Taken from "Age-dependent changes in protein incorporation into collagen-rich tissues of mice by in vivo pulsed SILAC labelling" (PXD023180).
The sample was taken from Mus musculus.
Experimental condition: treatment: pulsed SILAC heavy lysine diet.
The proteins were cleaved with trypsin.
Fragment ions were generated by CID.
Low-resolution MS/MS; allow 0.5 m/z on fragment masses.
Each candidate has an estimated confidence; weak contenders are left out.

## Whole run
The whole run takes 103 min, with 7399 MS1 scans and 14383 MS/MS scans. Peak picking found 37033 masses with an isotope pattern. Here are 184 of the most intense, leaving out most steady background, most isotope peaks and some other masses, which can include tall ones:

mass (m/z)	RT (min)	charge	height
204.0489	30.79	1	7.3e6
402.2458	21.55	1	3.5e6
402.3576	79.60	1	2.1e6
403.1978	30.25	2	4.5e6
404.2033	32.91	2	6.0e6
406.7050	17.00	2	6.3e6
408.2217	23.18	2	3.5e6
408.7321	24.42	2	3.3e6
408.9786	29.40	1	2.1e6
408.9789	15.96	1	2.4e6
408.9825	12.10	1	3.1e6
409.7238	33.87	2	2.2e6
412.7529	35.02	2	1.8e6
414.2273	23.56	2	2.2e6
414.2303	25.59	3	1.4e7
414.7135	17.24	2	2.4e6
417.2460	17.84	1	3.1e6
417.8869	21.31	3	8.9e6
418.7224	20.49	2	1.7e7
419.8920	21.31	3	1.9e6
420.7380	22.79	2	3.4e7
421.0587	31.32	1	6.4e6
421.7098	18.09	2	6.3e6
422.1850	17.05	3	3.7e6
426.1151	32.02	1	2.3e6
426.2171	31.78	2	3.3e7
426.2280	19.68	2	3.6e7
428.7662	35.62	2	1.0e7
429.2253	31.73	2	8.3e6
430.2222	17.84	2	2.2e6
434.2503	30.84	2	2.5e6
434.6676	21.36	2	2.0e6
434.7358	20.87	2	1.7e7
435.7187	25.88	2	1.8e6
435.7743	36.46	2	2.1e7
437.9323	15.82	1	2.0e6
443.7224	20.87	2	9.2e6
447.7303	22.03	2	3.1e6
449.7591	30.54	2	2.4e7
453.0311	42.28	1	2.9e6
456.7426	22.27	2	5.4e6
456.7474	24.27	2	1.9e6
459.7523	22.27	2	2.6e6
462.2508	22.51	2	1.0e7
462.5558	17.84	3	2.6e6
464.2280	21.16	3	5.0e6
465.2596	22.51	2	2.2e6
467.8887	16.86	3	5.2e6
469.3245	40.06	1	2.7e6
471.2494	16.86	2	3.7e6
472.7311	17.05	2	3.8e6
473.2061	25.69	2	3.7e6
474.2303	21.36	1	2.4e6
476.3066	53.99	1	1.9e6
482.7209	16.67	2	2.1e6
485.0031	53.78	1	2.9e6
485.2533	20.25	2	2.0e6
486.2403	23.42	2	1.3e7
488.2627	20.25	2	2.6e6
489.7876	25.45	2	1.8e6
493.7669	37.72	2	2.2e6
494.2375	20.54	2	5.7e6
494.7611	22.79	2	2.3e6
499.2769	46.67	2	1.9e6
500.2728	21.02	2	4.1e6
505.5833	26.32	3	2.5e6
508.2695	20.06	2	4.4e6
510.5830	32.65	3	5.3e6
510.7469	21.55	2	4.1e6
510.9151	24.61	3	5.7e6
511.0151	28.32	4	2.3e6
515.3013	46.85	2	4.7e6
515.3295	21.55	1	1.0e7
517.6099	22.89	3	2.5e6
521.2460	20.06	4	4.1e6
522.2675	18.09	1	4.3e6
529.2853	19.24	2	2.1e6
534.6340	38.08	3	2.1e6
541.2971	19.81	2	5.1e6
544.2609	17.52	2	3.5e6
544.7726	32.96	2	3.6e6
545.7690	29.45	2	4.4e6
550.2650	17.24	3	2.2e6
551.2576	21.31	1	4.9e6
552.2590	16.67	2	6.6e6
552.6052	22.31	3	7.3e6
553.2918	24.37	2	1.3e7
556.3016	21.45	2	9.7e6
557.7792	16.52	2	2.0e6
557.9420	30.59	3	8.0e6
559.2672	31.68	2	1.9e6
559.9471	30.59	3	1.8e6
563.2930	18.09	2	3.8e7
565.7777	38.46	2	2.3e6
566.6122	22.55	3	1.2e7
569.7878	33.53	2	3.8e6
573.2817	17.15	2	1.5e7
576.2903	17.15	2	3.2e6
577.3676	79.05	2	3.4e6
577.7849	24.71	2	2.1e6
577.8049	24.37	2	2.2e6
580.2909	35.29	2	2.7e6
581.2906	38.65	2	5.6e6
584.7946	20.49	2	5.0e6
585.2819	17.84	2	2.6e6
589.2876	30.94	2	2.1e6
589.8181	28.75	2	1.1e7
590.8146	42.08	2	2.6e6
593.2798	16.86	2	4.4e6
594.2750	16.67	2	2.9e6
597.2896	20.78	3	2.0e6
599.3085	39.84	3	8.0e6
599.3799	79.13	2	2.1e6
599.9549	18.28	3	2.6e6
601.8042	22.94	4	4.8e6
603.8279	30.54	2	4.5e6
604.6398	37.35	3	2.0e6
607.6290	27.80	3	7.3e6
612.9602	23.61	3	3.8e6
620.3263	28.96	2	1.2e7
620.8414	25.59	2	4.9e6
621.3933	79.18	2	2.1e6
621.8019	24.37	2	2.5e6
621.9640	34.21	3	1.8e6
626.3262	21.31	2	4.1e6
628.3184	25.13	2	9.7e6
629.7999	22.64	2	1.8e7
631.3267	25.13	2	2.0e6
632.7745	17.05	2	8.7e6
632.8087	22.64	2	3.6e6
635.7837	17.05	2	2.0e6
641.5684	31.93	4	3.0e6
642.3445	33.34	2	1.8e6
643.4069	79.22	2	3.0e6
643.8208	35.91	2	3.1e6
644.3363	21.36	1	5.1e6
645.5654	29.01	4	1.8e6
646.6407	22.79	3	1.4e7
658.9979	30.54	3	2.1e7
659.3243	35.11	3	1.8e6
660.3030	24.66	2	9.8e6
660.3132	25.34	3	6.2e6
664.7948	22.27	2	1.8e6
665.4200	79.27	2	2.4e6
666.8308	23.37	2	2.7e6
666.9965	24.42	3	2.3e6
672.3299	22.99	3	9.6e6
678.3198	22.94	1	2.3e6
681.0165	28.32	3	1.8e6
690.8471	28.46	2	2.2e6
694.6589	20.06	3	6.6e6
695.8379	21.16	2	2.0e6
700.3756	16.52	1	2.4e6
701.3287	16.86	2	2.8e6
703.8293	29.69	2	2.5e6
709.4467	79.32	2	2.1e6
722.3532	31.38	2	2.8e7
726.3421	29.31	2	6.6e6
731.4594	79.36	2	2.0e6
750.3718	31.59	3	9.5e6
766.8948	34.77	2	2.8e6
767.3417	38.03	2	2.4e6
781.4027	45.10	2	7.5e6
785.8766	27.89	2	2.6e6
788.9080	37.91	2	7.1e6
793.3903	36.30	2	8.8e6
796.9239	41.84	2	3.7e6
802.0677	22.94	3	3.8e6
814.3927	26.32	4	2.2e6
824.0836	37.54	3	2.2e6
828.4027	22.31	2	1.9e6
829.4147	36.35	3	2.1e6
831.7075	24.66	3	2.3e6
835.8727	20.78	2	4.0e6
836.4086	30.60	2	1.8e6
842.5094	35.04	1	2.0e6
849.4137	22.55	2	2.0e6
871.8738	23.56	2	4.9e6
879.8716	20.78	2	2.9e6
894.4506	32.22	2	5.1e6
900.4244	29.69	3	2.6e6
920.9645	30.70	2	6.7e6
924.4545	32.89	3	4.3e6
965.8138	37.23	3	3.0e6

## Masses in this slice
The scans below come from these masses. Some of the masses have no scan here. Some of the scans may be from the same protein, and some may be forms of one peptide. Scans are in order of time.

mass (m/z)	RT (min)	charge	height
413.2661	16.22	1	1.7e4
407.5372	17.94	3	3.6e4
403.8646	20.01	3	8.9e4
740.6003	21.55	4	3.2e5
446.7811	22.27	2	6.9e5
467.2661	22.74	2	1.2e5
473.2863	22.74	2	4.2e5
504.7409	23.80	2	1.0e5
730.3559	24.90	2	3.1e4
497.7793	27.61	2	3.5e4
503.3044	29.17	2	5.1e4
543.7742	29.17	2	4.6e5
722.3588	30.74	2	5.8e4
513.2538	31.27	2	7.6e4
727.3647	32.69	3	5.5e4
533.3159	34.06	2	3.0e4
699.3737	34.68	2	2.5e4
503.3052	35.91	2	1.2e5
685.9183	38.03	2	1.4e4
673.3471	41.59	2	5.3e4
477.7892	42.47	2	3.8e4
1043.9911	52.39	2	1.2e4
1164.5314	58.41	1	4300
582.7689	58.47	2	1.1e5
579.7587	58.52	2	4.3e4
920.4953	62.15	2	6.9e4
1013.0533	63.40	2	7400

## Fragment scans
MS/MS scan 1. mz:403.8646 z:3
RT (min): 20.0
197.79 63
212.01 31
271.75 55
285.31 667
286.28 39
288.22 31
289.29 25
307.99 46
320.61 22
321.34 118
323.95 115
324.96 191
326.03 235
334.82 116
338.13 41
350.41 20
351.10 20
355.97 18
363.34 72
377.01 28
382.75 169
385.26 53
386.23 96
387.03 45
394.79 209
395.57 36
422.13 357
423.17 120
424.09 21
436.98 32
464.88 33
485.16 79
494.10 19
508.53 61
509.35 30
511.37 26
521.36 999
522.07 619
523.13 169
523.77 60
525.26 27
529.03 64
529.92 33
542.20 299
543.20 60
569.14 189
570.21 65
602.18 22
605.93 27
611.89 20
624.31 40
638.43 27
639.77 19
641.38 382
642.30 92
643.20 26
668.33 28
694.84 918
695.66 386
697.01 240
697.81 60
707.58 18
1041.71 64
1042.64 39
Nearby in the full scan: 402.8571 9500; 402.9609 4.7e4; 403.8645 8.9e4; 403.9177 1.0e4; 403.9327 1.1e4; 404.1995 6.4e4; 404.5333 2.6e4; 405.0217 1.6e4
Match: not identified

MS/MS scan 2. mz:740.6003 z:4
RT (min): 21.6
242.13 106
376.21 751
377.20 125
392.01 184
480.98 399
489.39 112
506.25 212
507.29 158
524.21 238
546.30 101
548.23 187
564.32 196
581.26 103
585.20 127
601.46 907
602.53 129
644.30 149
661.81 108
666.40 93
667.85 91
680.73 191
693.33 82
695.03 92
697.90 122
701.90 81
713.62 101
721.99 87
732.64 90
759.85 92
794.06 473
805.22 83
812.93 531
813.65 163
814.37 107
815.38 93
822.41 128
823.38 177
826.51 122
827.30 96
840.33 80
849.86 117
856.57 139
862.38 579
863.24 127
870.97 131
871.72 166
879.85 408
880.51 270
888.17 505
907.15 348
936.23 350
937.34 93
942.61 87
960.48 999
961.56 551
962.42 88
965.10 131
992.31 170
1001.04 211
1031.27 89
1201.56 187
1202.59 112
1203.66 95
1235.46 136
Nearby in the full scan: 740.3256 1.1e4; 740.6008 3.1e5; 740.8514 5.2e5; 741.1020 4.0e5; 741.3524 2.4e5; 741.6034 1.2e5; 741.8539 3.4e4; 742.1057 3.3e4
Match: not identified

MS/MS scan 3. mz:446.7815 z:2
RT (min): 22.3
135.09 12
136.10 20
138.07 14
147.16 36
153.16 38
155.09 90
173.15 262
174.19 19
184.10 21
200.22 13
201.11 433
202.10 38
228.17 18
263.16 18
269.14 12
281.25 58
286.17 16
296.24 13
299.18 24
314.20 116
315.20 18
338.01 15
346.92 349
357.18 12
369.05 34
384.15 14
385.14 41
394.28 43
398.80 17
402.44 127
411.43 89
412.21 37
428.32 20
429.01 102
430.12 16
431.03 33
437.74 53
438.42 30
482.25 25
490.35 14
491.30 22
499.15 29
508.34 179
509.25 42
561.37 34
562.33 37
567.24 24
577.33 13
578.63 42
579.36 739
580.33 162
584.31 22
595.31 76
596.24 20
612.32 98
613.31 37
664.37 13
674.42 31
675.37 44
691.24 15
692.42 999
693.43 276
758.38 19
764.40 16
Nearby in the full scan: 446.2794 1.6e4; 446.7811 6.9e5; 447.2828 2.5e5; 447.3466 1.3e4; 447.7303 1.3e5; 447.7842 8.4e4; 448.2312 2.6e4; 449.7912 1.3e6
Match: VTLGQLQK(+6.02)
ID confidence: very strong, 99%
Other contenders: none close
From: Endothelin-converting enzyme-like 1 (Ecel1, Q9JMI0)
Fragment ions: 136.10 -> y1-NH3 | 153.16 -> y1 | 173.15 -> a2 | 201.11 -> b2 | 281.25 -> y2 | 314.20 -> b3 | 346.92 -> y6++ | 394.28 -> y3 | 437.74 -> parent-H2O++ | 482.25 -> b5-NH3 | 499.15 -> b5 | 561.37 -> y5-H2O | 562.33 -> y5-NH3 | 579.36 -> y5 | 580.33 -> y5 isotope | 595.31 -> b6-NH3 | 596.24 -> b6-NH3 isotope | 612.32 -> b6 | 613.31 -> b6 isotope | 674.42 -> y6-H2O | 675.37 -> y6-NH3 | 692.42 -> y6 | 693.43 -> y6 isotope

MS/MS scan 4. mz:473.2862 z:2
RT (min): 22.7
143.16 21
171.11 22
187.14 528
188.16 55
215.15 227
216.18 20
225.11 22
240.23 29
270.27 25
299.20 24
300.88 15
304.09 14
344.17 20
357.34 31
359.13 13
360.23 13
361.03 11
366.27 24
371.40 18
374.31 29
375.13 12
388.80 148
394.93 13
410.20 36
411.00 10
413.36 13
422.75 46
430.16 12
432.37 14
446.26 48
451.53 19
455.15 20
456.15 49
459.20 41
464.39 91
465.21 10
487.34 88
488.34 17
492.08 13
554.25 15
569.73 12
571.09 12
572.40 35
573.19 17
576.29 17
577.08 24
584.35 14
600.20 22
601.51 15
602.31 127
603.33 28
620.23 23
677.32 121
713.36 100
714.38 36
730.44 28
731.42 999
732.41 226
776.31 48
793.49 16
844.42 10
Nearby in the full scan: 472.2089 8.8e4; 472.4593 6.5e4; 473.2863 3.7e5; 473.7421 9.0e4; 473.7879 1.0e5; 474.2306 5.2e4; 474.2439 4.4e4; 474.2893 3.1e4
Match: TIEDLK(+6.02)SK(+6.02)
ID confidence: very strong, 99%
Other contenders: none close
From: Keratin, type I cytoskeletal 14 (Krt14, Q61781) (or a close relative)
Fragment ions: 187.14 -> a2 | 215.15 -> b2 | 240.23 -> y2 | 344.17 -> b3 | 366.27 -> y6++ | 374.31 -> y3 | 422.75 -> y7++ | 459.20 -> b4 | 464.39 -> parent-H2O++ | 487.34 -> y4 | 488.34 -> y4 isotope | 572.40 -> b5 | 602.31 -> y5 | 603.33 -> y5 isotope | 713.36 -> y6-H2O | 731.42 -> y6 | 732.41 -> y6 isotope

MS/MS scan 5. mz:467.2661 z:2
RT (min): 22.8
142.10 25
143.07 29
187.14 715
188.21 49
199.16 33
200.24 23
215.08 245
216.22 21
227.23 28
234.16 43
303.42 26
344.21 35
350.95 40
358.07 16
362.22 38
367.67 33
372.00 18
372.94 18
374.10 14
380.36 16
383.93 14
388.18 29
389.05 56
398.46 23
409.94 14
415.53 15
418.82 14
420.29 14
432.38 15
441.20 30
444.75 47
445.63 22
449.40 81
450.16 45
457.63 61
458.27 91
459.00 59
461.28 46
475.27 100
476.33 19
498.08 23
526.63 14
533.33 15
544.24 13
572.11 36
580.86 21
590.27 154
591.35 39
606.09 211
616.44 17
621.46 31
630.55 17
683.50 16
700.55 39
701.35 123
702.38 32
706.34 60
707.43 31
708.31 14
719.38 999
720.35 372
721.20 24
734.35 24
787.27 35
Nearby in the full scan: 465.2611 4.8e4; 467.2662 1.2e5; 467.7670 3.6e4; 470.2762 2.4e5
Against scan 4, this peptide measures about 12.04 Da lighter. Recurring here: that scan's b2. Moved by the same mass: that scan's y3 to 362.22, y4 to 475.27, y5 to 590.27, y6 to 719.38.
Match: TIEDLKSK
ID confidence: very strong, 99%
Other contenders: none close
From: Keratin, type I cytoskeletal 14 (Krt14, Q61781) (or a close relative)
Fragment ions: 187.14 -> a2 | 215.08 -> b2 | 234.16 -> y2 | 362.22 -> y3 | 441.20 -> b4-H2O | 475.27 -> y4 | 476.33 -> y4 isotope | 590.27 -> y5 | 591.35 -> y5 isotope | 701.35 -> y6-H2O | 719.38 -> y6 | 720.35 -> y6 isotope | 787.27 -> b7

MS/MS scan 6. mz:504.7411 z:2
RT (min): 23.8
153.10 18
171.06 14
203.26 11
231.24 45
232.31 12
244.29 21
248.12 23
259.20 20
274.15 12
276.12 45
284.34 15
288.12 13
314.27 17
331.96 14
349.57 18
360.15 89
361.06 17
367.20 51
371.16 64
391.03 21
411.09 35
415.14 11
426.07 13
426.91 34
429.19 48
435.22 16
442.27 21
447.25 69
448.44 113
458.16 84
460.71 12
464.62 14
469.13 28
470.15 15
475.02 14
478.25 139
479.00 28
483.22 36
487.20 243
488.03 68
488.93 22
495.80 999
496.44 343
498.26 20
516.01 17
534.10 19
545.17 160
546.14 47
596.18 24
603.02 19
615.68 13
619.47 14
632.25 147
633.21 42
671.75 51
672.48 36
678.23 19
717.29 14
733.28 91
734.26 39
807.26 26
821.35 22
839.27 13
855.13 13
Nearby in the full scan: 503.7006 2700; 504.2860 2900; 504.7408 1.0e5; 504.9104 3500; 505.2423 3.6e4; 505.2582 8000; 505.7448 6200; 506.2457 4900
Match: QFTSSSSMK(+6.02)
ID confidence: very strong, 99%
Other contenders: none close
From: Keratin, type I cytoskeletal 14 (Krt14, Q61781) (or a close relative)
Fragment ions: 248.12 -> a2 | 259.20 -> b2-NH3 | 276.12 -> b2 | 360.15 -> b3-NH3 | 361.06 -> b3-NH3 isotope | 367.20 -> y7++ | 371.16 -> y3 | 447.25 -> b4-NH3 | 458.16 -> y4 | 495.80 -> parent-H2O++ | 545.17 -> y5 | 546.14 -> y5 isotope | 632.25 -> y6 | 633.21 -> y6 isotope | 733.28 -> y7 | 734.26 -> y7 isotope

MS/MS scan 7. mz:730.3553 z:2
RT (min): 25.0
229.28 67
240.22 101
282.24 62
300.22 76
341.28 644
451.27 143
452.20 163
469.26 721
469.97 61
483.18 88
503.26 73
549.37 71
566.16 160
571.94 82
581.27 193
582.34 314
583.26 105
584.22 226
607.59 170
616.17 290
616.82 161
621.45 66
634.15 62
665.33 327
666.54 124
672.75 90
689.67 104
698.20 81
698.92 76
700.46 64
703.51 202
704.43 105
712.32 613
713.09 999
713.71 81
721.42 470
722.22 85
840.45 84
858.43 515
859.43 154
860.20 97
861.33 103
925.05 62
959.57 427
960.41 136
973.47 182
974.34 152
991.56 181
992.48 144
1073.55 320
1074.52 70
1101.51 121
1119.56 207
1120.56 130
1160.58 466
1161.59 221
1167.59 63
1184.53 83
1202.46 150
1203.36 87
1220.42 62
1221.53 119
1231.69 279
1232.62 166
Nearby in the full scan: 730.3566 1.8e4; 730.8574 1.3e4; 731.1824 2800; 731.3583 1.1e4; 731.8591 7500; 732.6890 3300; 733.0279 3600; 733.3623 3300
Match: EVASNTEM(+15.99)IQTSK(+6.02)
ID confidence: very strong, 99%
Other contenders: none close
From: Keratin, type I cytoskeletal 15 (Krt15, Q61414) (or a close relative)
Fragment ions: 229.28 -> b2 | 240.22 -> y2 | 282.24 -> b3-H2O | 300.22 -> b3 | 341.28 -> y3 | 451.27 -> y4-H2O | 452.20 -> y4-NH3 | 469.26 -> y4 | 483.18 -> b5-H2O | 582.34 -> y5 | 583.26 -> y5 isotope | 584.22 -> b6-H2O | 721.42 -> parent-H2O++ | 840.45 -> y7-H2O | 858.43 -> y7 | 859.43 -> y7 isotope | 861.33 -> b8-NH3 | 959.57 -> y8 | 960.41 -> y8 isotope | 973.47 -> b9-H2O | 991.56 -> b9 | 992.48 -> b9 isotope | 1073.55 -> y9 | 1074.52 -> y9 isotope | 1101.51 -> b10-H2O | 1119.56 -> b10 | 1120.56 -> b10 isotope | 1160.58 -> y10 | 1161.59 -> y10 isotope | 1231.69 -> y11 | 1232.62 -> y11 isotope

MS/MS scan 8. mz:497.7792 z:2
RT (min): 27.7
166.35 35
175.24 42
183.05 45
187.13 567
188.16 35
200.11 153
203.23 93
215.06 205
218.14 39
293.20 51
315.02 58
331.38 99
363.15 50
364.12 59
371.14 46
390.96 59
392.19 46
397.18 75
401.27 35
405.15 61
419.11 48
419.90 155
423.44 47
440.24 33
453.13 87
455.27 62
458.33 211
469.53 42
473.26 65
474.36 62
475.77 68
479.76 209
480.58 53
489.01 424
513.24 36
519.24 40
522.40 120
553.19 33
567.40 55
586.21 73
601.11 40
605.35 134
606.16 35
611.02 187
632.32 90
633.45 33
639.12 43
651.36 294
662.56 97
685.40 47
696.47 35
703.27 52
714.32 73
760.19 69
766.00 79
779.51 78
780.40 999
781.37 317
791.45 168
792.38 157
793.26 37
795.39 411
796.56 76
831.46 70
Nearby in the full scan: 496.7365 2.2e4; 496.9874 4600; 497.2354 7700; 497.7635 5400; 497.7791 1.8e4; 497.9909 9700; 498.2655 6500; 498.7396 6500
Match: TIEELQQK(+6.02)
ID confidence: very strong, 99%
Other contenders: none close
From: Keratin, type I cuticular Ha1 (Krt31, Q61765) (or a close relative)
Fragment ions: 187.13 -> a2 | 215.06 -> b2 | 455.27 -> b4-H2O | 473.26 -> b4 | 489.01 -> parent-H2O++ | 522.40 -> y4 | 586.21 -> b5 | 651.36 -> y5 | 696.47 -> b6-H2O | 714.32 -> b6 | 780.40 -> y6 | 781.37 -> y6 isotope

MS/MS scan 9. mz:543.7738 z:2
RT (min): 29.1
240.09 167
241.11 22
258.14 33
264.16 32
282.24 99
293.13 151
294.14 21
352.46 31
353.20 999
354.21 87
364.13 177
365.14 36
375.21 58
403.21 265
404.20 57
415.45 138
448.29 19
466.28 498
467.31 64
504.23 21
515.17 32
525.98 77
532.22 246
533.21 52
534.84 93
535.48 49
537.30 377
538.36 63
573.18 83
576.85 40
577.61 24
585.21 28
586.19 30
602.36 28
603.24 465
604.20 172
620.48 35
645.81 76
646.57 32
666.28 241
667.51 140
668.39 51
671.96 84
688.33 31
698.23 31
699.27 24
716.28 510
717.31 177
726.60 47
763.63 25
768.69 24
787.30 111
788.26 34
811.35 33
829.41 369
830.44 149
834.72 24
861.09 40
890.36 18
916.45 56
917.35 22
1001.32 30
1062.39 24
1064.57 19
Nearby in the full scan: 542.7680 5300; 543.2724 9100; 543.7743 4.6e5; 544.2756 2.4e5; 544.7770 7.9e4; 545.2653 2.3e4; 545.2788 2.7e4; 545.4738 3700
Match: EQYEAIAEK(+6.02)
ID confidence: moderate, 70%
Other contenders: EQYEALAEK(+6.02) [very weak, 25%]
From: Keratin, type I cytoskeletal 15 (Krt15, Q61414) (or a close relative)
Fragment ions (best match): 240.09 -> b2-H2O | 258.14 -> b2 | 264.16 -> y2-H2O | 282.24 -> y2 | 353.20 -> y3 | 354.21 -> y3 isotope | 403.21 -> b3-H2O | 415.45 -> y7++ | 448.29 -> y4-H2O | 466.28 -> y4 | 467.31 -> y4 isotope | 532.22 -> b4-H2O | 534.84 -> parent-H2O++ | 537.30 -> y5 | 538.36 -> y5 isotope | 603.24 -> b5-H2O | 666.28 -> y6 | 716.28 -> b6-H2O | 787.30 -> b7-H2O | 811.35 -> y7-H2O | 829.41 -> y7 | 830.44 -> y7 isotope | 916.45 -> b8-H2O

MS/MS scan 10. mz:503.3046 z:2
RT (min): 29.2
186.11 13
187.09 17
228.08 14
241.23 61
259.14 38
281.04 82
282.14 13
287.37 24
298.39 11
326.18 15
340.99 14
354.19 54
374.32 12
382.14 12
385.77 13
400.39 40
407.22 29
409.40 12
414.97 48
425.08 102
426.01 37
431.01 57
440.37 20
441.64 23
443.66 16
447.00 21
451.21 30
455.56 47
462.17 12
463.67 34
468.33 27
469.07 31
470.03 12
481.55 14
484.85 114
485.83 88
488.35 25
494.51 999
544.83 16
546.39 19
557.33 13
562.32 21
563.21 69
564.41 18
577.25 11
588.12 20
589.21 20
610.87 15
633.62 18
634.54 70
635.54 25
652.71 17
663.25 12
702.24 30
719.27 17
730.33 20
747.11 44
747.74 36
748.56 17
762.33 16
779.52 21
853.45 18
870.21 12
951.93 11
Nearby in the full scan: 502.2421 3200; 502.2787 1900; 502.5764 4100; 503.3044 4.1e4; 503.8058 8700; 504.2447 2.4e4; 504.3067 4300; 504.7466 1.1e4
Match: EELAYLK(+6.02)K(+6.02)
ID confidence: very strong, 99%
Other contenders: none close
From: Keratin, type I cytoskeletal 14 (Krt14, Q61781) (or a close relative)
Fragment ions: 241.23 -> b2-H2O | 259.14 -> b2 | 287.37 -> y2 | 354.19 -> b3-H2O | 400.39 -> y3 | 425.08 -> b4-H2O | 426.01 -> b4-H2O isotope | 494.51 -> parent-H2O++ | 634.54 -> y5 | 635.54 -> y5 isotope | 747.74 -> y6 | 748.56 -> y6 isotope

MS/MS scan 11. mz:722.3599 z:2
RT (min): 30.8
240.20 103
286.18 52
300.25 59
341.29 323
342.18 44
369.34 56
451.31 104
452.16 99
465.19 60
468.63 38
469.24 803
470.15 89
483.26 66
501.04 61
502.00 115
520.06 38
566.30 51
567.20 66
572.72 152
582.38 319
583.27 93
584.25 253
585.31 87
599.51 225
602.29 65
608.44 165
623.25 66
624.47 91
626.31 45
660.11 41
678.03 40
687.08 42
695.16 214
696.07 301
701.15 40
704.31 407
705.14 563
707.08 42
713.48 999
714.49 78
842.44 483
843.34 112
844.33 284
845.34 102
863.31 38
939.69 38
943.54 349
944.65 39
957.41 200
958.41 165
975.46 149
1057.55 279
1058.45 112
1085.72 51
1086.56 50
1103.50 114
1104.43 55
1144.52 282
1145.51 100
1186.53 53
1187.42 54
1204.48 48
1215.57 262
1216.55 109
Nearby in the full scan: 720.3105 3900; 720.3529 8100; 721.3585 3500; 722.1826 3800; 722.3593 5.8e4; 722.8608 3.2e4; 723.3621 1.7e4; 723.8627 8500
Relative to scan 7, the neutral mass is about 15.99 Da lighter. The peaks in common include that scan's b3, y2, y3, y4 and y5. Moved by the same mass: that scan's b9 to 975.46, b10 to 1103.50, y7 to 842.44, y8 to 943.54, y9 to 1057.55.
Match: EVASNTEMIQTSK(+6.02)
ID confidence: very strong, 99%
Other contenders: none close
From: Keratin, type I cytoskeletal 15 (Krt15, Q61414) (or a close relative)
Fragment ions: 240.20 -> y2 | 300.25 -> b3 | 341.29 -> y3 | 369.34 -> b4-H2O | 451.31 -> y4-H2O | 469.24 -> y4 | 470.15 -> y4 isotope | 483.26 -> b5-H2O | 572.72 -> y10++ | 582.38 -> y5 | 583.27 -> y5 isotope | 584.25 -> b6-H2O | 599.51 -> y11-H2O++ | 602.29 -> b6 | 608.44 -> y11++ | 842.44 -> y7 | 843.34 -> y7 isotope | 844.33 -> b8-H2O | 943.54 -> y8 | 944.65 -> y8 isotope | 957.41 -> b9-H2O | 975.46 -> b9 | 1057.55 -> y9 | 1058.45 -> y9 isotope | 1103.50 -> b10 | 1104.43 -> b10 isotope | 1144.52 -> y10 | 1145.51 -> y10 isotope | 1186.53 -> b11-H2O | 1204.48 -> b11 | 1215.57 -> y11 | 1216.55 -> y11 isotope

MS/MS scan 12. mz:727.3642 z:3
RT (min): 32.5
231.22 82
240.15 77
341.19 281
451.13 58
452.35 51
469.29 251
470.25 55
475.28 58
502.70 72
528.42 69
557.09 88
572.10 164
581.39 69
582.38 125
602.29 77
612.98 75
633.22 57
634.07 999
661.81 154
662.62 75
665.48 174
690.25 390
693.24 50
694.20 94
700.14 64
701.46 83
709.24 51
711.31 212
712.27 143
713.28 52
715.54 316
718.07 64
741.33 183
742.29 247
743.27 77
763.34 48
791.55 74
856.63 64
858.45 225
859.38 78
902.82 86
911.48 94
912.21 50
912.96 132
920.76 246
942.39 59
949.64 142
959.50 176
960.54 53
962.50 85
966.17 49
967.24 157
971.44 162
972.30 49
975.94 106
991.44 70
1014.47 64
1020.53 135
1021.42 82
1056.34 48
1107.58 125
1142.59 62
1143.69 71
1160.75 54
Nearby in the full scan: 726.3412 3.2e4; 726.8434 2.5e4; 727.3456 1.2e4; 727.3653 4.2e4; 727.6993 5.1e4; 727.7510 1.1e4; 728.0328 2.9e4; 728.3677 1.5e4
Against scan 7, the neutral mass is about 720.37 Da heavier. Shared peaks include scan 7's y2, y3, y4, y5, y7 and y8. Shifted by that mass: that scan's b2 to 949.64 (b8 here), b3 to 1020.53 (b9 here).
Match: TEELNK(+6.02)EVASNTEM(+15.99)IQTSK(+6.02)
ID confidence: very strong, 99%
Other contenders: none close
From: Keratin, type I cytoskeletal 15 (Krt15, Q61414) (or a close relative)
Fragment ions: 231.22 -> b2 | 240.15 -> y2 | 341.19 -> y3 | 469.29 -> y4 | 470.25 -> y4 isotope | 475.28 -> b8++ | 582.38 -> y5 | 661.81 -> b12++ | 711.31 -> y6-H2O | 856.63 -> b15++ | 858.45 -> y7 | 859.38 -> y7 isotope | 920.76 -> b16++ | 949.64 -> b8 | 959.50 -> y8 | 960.54 -> y8 isotope | 971.44 -> b17++ | 975.94 -> y17++ | 1014.47 -> b18++ | 1020.53 -> b9 | 1021.42 -> b9 isotope | 1107.58 -> b10 | 1142.59 -> y10-H2O

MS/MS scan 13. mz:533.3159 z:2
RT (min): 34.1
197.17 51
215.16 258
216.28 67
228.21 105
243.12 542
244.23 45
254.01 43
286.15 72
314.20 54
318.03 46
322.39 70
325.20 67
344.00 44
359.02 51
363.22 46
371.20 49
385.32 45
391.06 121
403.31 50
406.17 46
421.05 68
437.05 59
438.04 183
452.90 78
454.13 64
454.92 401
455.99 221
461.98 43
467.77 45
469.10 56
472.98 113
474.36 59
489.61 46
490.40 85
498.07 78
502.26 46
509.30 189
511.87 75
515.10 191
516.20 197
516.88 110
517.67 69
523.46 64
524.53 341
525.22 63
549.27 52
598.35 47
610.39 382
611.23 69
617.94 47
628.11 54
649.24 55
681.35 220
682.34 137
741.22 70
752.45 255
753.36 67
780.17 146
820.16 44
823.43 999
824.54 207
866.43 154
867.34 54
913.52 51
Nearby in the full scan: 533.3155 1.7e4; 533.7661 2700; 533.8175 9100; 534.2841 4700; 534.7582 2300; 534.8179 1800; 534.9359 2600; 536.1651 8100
Match: LEAAATALATK(+6.02)
ID confidence: very strong, 99%
Other contenders: none close
From: Large ribosomal subunit protein uL4 (Rpl4, Q9D8E6)
Fragment ions: 215.16 -> a2 | 243.12 -> b2 | 286.15 -> a3 | 314.20 -> b3 | 325.20 -> y3 | 509.30 -> y5 | 524.53 -> parent-H2O++ | 610.39 -> y6 | 611.23 -> y6 isotope | 681.35 -> y7 | 752.45 -> y8 | 753.36 -> y8 isotope | 823.43 -> y9 | 824.54 -> y9 isotope | 913.52 -> b10

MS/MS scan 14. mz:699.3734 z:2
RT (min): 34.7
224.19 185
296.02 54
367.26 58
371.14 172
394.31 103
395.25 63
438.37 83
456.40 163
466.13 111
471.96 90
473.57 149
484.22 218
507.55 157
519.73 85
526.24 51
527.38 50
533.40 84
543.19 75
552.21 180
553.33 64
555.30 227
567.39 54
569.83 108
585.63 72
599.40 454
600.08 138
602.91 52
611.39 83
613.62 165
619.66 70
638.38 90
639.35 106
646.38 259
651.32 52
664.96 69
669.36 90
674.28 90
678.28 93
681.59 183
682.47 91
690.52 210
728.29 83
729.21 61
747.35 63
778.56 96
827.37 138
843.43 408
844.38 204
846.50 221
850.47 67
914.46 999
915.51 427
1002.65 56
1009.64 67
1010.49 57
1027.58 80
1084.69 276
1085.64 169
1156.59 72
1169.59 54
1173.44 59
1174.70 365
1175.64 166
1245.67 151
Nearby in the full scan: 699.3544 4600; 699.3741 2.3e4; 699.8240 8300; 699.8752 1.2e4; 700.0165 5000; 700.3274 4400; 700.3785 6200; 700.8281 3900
Match: AEIGIAM(+15.99)GSGTAVAK(+6.02)
ID confidence: very strong, 99%
Other contenders: none close
From: Sarcoplasmic/endoplasmic reticulum calcium ATPase 1 (Atp2a1, Q8R429) (or a close relative)
Fragment ions: 224.19 -> y2 | 296.02 -> b3-H2O | 371.14 -> b4 | 394.31 -> y4 | 484.22 -> b5 | 552.21 -> y6 | 553.33 -> y6 isotope | 555.30 -> b6 | 599.40 -> y13++ | 639.35 -> y7 | 690.52 -> parent-H2O++ | 843.43 -> y9 | 844.38 -> y9 isotope | 846.50 -> b9 | 914.46 -> y10 | 915.51 -> y10 isotope | 1009.64 -> y11-H2O | 1027.58 -> y11 | 1084.69 -> y12 | 1085.64 -> y12 isotope | 1156.59 -> b13-H2O | 1174.70 -> b13 | 1175.64 -> b13 isotope | 1245.67 -> b14

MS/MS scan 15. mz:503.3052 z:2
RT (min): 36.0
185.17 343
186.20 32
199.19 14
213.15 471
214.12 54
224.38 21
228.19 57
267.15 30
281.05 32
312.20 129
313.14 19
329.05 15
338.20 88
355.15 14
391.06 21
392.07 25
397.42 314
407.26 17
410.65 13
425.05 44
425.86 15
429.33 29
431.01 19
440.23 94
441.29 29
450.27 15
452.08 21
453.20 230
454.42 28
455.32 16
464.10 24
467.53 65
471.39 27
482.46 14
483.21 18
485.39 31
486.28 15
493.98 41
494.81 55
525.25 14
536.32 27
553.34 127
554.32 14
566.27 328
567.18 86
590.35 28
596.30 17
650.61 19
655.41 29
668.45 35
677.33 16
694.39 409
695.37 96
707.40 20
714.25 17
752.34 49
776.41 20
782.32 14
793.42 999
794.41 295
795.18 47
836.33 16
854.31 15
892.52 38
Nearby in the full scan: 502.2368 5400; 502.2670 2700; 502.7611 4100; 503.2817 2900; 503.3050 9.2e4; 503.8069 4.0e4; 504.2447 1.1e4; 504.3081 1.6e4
Match: LVVQIDNAK(+6.02)
ID confidence: very strong, 99%
Other contenders: none close
From: Keratin, type I cuticular Ha1 (Krt31, Q61765) (or a close relative)
Fragment ions: 185.17 -> a2 | 213.15 -> b2 | 312.20 -> b3 | 338.20 -> y3 | 397.42 -> y7++ | 440.23 -> b4 | 441.29 -> b4 isotope | 453.20 -> y4 | 536.32 -> b5-NH3 | 553.34 -> b5 | 554.32 -> b5 isotope | 566.27 -> y5 | 567.18 -> y5 isotope | 668.45 -> b6 | 694.39 -> y6 | 695.37 -> y6 isotope | 776.41 -> y7-NH3 | 793.42 -> y7 | 794.41 -> y7 isotope | 892.52 -> y8

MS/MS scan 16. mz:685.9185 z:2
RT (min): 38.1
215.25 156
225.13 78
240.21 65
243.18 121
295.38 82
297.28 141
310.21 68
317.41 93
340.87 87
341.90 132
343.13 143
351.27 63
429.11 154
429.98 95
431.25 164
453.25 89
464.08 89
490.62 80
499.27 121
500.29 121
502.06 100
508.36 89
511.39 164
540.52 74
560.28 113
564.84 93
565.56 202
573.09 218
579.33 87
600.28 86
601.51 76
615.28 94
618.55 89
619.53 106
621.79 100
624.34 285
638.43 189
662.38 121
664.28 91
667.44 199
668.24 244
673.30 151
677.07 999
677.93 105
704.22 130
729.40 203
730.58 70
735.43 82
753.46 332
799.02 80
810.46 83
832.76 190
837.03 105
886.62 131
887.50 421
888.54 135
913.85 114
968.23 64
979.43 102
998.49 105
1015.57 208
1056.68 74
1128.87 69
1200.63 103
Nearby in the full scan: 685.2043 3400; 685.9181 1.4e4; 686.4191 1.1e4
Match: ELIQK(+6.02)ELTIGSK(+6.02)
ID confidence: very strong, 99%
Other contenders: none close
From: Protein S100-A6 (S100a6, P14069)
Fragment ions: 215.25 -> a2 | 225.13 -> b2-H2O | 240.21 -> y2 | 243.18 -> b2 | 297.28 -> y3 | 508.36 -> y9++ | 511.39 -> y5 | 564.84 -> y10++ | 600.28 -> b5-H2O | 618.55 -> b5 | 624.34 -> y6 | 677.07 -> parent-H2O++ | 729.40 -> b6-H2O | 730.58 -> b6-H2O isotope | 735.43 -> y7-H2O | 753.46 -> y7 | 887.50 -> y8 | 888.54 -> y8 isotope | 1015.57 -> y9 | 1056.68 -> b9-H2O | 1128.87 -> y10 | 1200.63 -> b11-H2O

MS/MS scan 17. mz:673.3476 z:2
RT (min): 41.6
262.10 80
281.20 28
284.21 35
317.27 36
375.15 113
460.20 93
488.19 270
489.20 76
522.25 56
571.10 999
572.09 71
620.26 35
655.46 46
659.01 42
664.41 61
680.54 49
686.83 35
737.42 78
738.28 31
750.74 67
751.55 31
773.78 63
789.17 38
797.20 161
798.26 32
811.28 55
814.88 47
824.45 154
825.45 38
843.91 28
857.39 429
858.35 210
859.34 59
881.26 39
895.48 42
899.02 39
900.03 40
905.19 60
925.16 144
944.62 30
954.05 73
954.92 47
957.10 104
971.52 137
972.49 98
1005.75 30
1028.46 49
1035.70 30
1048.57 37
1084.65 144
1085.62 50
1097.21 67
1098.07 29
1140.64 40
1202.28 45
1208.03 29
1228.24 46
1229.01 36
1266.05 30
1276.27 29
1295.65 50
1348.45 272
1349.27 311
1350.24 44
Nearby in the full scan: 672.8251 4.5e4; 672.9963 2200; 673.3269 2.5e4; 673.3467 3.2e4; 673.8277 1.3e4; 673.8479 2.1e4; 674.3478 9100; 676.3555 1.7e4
Match: NM(+15.99)LFSGTNIAAGK(+6.02)
ID confidence: strong, 90%
Other contenders: none close
From: Sarcoplasmic/endoplasmic reticulum calcium ATPase 1 (Atp2a1, Q8R429) (or a close relative)
Fragment ions: 262.10 -> b2 | 281.20 -> y3 | 375.15 -> b3 | 522.25 -> b4 | 664.41 -> parent-H2O++ | 680.54 -> y7 | 737.42 -> y8 | 738.28 -> y8 isotope | 824.45 -> y9 | 825.45 -> y9 isotope | 881.26 -> b8 | 971.52 -> y10 | 972.49 -> y10 isotope | 1048.57 -> b10-NH3 | 1084.65 -> y11 | 1085.62 -> y11 isotope

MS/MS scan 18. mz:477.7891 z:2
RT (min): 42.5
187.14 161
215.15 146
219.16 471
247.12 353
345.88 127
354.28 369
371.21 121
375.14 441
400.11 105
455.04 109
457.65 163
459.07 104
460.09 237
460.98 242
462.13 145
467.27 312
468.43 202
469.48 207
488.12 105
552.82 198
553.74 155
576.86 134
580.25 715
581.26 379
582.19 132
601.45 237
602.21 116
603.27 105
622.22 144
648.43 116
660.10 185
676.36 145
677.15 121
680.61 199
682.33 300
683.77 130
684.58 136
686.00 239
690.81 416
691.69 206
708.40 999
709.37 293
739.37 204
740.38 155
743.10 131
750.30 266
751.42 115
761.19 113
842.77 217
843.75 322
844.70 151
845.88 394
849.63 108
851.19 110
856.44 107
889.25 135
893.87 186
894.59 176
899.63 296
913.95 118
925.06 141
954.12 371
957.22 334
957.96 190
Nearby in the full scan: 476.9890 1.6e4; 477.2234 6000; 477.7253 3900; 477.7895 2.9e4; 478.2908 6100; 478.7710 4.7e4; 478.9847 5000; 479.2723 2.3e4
Match: VFQILNSK(+6.02)
ID confidence: strong, 95%
Other contenders: none close
From: Fatty acyl-CoA reductase 2 (Far2, Q7TNT2)
Fragment ions: 219.16 -> a2 | 247.12 -> b2 | 354.28 -> y3 | 375.14 -> b3 | 467.27 -> y4 | 580.25 -> y5 | 601.45 -> b5 | 708.40 -> y6 | 709.37 -> y6 isotope

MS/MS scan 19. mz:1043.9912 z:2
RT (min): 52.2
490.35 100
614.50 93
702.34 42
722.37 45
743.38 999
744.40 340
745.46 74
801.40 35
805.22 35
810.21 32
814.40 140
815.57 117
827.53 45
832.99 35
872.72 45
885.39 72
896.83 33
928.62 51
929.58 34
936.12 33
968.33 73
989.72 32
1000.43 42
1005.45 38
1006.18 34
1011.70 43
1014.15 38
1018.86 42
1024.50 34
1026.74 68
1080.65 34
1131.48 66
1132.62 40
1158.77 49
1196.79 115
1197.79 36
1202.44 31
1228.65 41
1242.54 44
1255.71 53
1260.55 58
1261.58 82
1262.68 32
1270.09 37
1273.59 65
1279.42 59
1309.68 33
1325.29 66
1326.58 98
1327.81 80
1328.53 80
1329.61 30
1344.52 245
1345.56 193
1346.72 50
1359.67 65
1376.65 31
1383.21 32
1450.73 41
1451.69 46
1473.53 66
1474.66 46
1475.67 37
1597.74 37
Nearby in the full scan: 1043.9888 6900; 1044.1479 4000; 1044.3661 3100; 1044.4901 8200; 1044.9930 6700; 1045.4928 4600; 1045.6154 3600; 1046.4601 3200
Match: GQ(+0.98)VGGDVNVEMDAAPGVDLSR
ID confidence: moderate, 80%
Other contenders: GQVGGDVN(+0.98)VEMDAAPGVDLSR [very weak, 15%]
From: Keratin, type I cytoskeletal 14 (Krt14, Q61781) (or a close relative)
Fragment ions (best match): 490.35 -> y4 | 743.38 -> y7 | 744.40 -> y7 isotope | 814.40 -> y8 | 885.39 -> y9 | 1000.43 -> y10 | 1131.48 -> y11 | 1132.62 -> y11 isotope | 1202.44 -> b12 | 1242.54 -> y12-H2O | 1260.55 -> y12 | 1273.59 -> b13 | 1326.58 -> b14-H2O | 1344.52 -> b14 | 1345.56 -> b14 isotope | 1359.67 -> y13 | 1597.74 -> b17

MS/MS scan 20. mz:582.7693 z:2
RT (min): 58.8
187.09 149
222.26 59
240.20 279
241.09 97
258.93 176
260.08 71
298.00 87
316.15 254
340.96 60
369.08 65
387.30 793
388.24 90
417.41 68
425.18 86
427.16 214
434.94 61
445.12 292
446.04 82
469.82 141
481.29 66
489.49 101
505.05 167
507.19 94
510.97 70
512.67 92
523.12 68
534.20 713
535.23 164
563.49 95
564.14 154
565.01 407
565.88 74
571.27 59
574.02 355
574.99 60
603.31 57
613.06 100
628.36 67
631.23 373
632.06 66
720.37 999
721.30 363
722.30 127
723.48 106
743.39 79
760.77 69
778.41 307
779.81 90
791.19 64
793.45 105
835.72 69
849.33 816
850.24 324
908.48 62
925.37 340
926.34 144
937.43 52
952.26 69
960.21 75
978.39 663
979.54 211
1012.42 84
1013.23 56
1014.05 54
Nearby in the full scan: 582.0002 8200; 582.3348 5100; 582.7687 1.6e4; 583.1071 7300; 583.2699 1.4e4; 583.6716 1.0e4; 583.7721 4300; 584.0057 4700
Match: DAEEWFFSK(+6.02)
ID confidence: very strong, 99%
Other contenders: none close
From: Keratin, type I cytoskeletal 14 (Krt14, Q61781) (or a close relative)
Fragment ions: 187.09 -> b2 | 222.26 -> y2-H2O | 240.20 -> y2 | 316.15 -> b3 | 387.30 -> y3 | 388.24 -> y3 isotope | 425.18 -> y6++ | 427.16 -> b4-H2O | 445.12 -> b4 | 446.04 -> b4 isotope | 534.20 -> y4 | 535.23 -> y4 isotope | 574.02 -> parent-H2O++ | 603.31 -> a5 | 631.23 -> b5 | 632.06 -> b5 isotope | 720.37 -> y5 | 721.30 -> y5 isotope | 778.41 -> b6 | 849.33 -> y6 | 850.24 -> y6 isotope | 925.37 -> b7 | 926.34 -> b7 isotope | 978.39 -> y7 | 979.54 -> y7 isotope | 1012.42 -> b8 | 1013.23 -> b8 isotope

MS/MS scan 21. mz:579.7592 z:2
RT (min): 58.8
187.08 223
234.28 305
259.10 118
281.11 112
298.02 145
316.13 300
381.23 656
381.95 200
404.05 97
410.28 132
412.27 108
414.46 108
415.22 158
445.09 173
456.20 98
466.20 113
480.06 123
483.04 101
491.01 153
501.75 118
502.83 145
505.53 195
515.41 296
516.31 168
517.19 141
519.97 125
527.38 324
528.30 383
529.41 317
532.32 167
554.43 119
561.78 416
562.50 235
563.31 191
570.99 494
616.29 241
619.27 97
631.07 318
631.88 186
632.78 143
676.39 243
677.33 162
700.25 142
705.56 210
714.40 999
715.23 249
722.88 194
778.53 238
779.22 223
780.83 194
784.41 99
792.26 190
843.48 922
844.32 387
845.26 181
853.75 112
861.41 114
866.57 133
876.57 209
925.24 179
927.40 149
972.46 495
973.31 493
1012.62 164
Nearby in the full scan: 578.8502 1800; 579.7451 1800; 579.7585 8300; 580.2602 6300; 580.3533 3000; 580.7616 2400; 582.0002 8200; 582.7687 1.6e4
Against scan 20, the neutral mass is about 6.02 Da lighter. Recurring here: scan 20's b2, b3 and b4. Shifted by that mass: scan 20's y2 to 234.28, y3 to 381.23, y4 to 528.30, y5 to 714.40, y6 to 843.48.
Match: DAEEWFFSK
ID confidence: very strong, 99%
Other contenders: none close
From: Keratin, type I cytoskeletal 14 (Krt14, Q61781) (or a close relative)
Fragment ions: 187.08 -> b2 | 234.28 -> y2 | 298.02 -> b3-H2O | 316.13 -> b3 | 381.23 -> y3 | 445.09 -> b4 | 528.30 -> y4 | 570.99 -> parent-H2O++ | 714.40 -> y5 | 715.23 -> y5 isotope | 843.48 -> y6 | 844.32 -> y6 isotope | 972.46 -> y7

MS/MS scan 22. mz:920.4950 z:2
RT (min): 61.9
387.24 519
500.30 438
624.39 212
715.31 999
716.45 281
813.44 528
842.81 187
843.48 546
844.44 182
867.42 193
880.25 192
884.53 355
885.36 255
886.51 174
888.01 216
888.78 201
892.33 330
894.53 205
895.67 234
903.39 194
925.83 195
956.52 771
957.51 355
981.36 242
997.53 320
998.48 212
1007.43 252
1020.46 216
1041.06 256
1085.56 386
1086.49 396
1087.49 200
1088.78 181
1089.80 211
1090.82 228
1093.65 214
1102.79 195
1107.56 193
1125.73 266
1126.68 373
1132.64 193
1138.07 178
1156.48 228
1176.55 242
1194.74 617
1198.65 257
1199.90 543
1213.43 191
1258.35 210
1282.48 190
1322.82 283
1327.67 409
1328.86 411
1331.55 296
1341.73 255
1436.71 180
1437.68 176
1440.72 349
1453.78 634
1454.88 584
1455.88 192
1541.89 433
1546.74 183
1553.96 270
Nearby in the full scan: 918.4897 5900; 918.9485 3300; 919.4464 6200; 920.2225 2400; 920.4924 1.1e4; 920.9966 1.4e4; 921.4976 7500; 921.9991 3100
Match: TLQGLEIELQSQLSM(+15.99)K(+6.02)
ID confidence: moderate, 70%
Other contenders: TIQGLEIELQSQLSM(+15.99)K(+6.02) [very weak, 25%]
From: Keratin, type I cytoskeletal 15 (Krt15, Q61414) (or a close relative)
Fragment ions (best match): 387.24 -> y3 | 500.30 -> y4 | 624.39 -> b6-H2O | 715.31 -> y6 | 716.45 -> y6 isotope | 813.44 -> y14++ | 843.48 -> y7 | 844.44 -> y7 isotope | 867.42 -> b8-NH3 | 884.53 -> b8 | 885.36 -> b8 isotope | 956.52 -> y8 | 957.51 -> y8 isotope | 997.53 -> b9 | 998.48 -> b9 isotope | 1085.56 -> y9 | 1107.56 -> b10-H2O | 1125.73 -> b10 | 1198.65 -> y10 | 1327.67 -> y11 | 1328.86 -> y11 isotope | 1436.71 -> b13-NH3 | 1437.68 -> b13-NH3 isotope | 1440.72 -> y12 | 1453.78 -> b13 | 1454.88 -> b13 isotope

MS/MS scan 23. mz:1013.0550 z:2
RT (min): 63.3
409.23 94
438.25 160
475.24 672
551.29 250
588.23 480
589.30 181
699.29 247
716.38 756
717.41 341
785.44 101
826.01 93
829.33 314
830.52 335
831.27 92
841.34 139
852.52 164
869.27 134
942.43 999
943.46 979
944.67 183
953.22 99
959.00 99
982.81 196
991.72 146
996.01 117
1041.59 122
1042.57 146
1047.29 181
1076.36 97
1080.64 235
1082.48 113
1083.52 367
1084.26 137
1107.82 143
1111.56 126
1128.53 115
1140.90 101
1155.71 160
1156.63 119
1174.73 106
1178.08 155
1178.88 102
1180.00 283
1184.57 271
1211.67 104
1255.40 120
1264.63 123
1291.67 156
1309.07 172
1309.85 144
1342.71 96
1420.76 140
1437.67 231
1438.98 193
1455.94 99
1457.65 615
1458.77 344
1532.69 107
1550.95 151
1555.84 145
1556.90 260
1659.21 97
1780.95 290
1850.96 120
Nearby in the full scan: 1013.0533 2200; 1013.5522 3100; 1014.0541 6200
Match: ILAATVDNAN(+0.98)VLLQIDNAR
ID confidence: moderate, 70%
Other contenders: ILAATVDN(+0.98)ANVLLQIDNAR [very weak, 15%]; ILAATVDNANVLLQ(+0.98)IDNAR [very weak, 5%]
From: Keratin, type I cytoskeletal 14 (Krt14, Q61781) (or a close relative)
Fragment ions (best match): 475.24 -> y4 | 551.29 -> b6-H2O | 588.23 -> y5 | 589.30 -> y5 isotope | 699.29 -> y6-NH3 | 716.38 -> y6 | 717.41 -> y6 isotope | 829.33 -> y7 | 852.52 -> b9-NH3 | 869.27 -> b9 | 942.43 -> y8 | 1041.59 -> y9 | 1083.52 -> b11 | 1291.67 -> b13-H2O | 1420.76 -> b14-NH3 | 1437.67 -> b14 | 1532.69 -> b15-H2O | 1550.95 -> b15 | 1555.84 -> y14 | 1780.95 -> y17-H2O | 1850.96 -> b18

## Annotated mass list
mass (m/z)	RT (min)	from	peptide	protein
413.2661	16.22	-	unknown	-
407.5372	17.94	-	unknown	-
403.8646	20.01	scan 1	unknown	-
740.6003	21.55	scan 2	unknown	-
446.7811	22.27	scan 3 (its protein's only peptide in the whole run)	VTLGQLQK(+6.02)	Ecel1 (rests on one peptide)
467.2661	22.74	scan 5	TIEDLKSK	Krt14 (or a close relative)
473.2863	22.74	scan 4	TIEDLK(+6.02)SK(+6.02)	Krt14 (or a close relative)
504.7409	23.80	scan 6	QFTSSSSMK(+6.02)	Krt14 (or a close relative)
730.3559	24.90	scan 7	EVASNTEM(+15.99)IQTSK(+6.02)	Krt15 (or a close relative)
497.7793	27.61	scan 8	TIEELQQK(+6.02)	Krt31 (or a close relative)
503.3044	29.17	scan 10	EELAYLK(+6.02)K(+6.02)	Krt14 (or a close relative)
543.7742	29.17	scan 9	EQYEAIAEK(+6.02) (I or L uncertain)	Krt15 (or a close relative)
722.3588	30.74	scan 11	EVASNTEMIQTSK(+6.02)	Krt15 (or a close relative)
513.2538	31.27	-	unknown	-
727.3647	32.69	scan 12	TEELNK(+6.02)EVASNTEM(+15.99)IQTSK(+6.02)	Krt15 (or a close relative)
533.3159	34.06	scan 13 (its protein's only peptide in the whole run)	LEAAATALATK(+6.02)	Rpl4 (rests on one peptide)
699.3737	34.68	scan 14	AEIGIAM(+15.99)GSGTAVAK(+6.02)	Atp2a1 (or a close relative)
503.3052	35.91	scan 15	LVVQIDNAK(+6.02)	Krt31 (or a close relative)
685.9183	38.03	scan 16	ELIQK(+6.02)ELTIGSK(+6.02)	S100a6
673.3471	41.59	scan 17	NM(+15.99)LFSGTNIAAGK(+6.02)	Atp2a1 (or a close relative)
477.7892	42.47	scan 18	VFQILNSK(+6.02)	Far2
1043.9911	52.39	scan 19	GQ(+0.98)VGGDVNVEMDAAPGVDLSR (site uncertain)	Krt14 (or a close relative)
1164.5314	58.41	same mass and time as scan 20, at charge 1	DAEEWFFSK(+6.02)	Krt14 (or a close relative)
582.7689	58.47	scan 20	DAEEWFFSK(+6.02)	Krt14 (or a close relative)
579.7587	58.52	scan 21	DAEEWFFSK	Krt14 (or a close relative)
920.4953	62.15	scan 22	TLQGLEIELQSQLSM(+15.99)K(+6.02) (I or L uncertain)	Krt15 (or a close relative)
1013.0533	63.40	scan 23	ILAATVDNAN(+0.98)VLLQIDNAR (site uncertain)	Krt14 (or a close relative)

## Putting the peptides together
- Scans 4, 5, 6, 10, 19, 20, 21 and 23: 6 peptides of Keratin, type I cytoskeletal 14 (Krt14, Q61781). These scans cover residues 7-15, 174-200, 250-257, 268-288 and 307-315 of its 484 residues. 4 of the peptides could also come from a close relative.
- Scans 7, 9, 11, 12 and 22: 4 peptides of Keratin, type I cytoskeletal 15 (Krt15, Q61414). These scans cover residues 273-281, 294-312 and 321-336 of its 452 residues. 2 of the peptides could also come from a close relative.
- Scans 8 and 15: 2 peptides of Keratin, type I cuticular Ha1 (Krt31, Q61765). These scans cover residues 109-116 and 127-135 of its 416 residues. Each could also come from a close relative.
- Scans 14 and 17: 2 peptides of Sarcoplasmic/endoplasmic reticulum calcium ATPase 1 (Atp2a1, Q8R429). These scans cover residues 206-218 and 714-728 of its 994 residues. Each could also come from a close relative.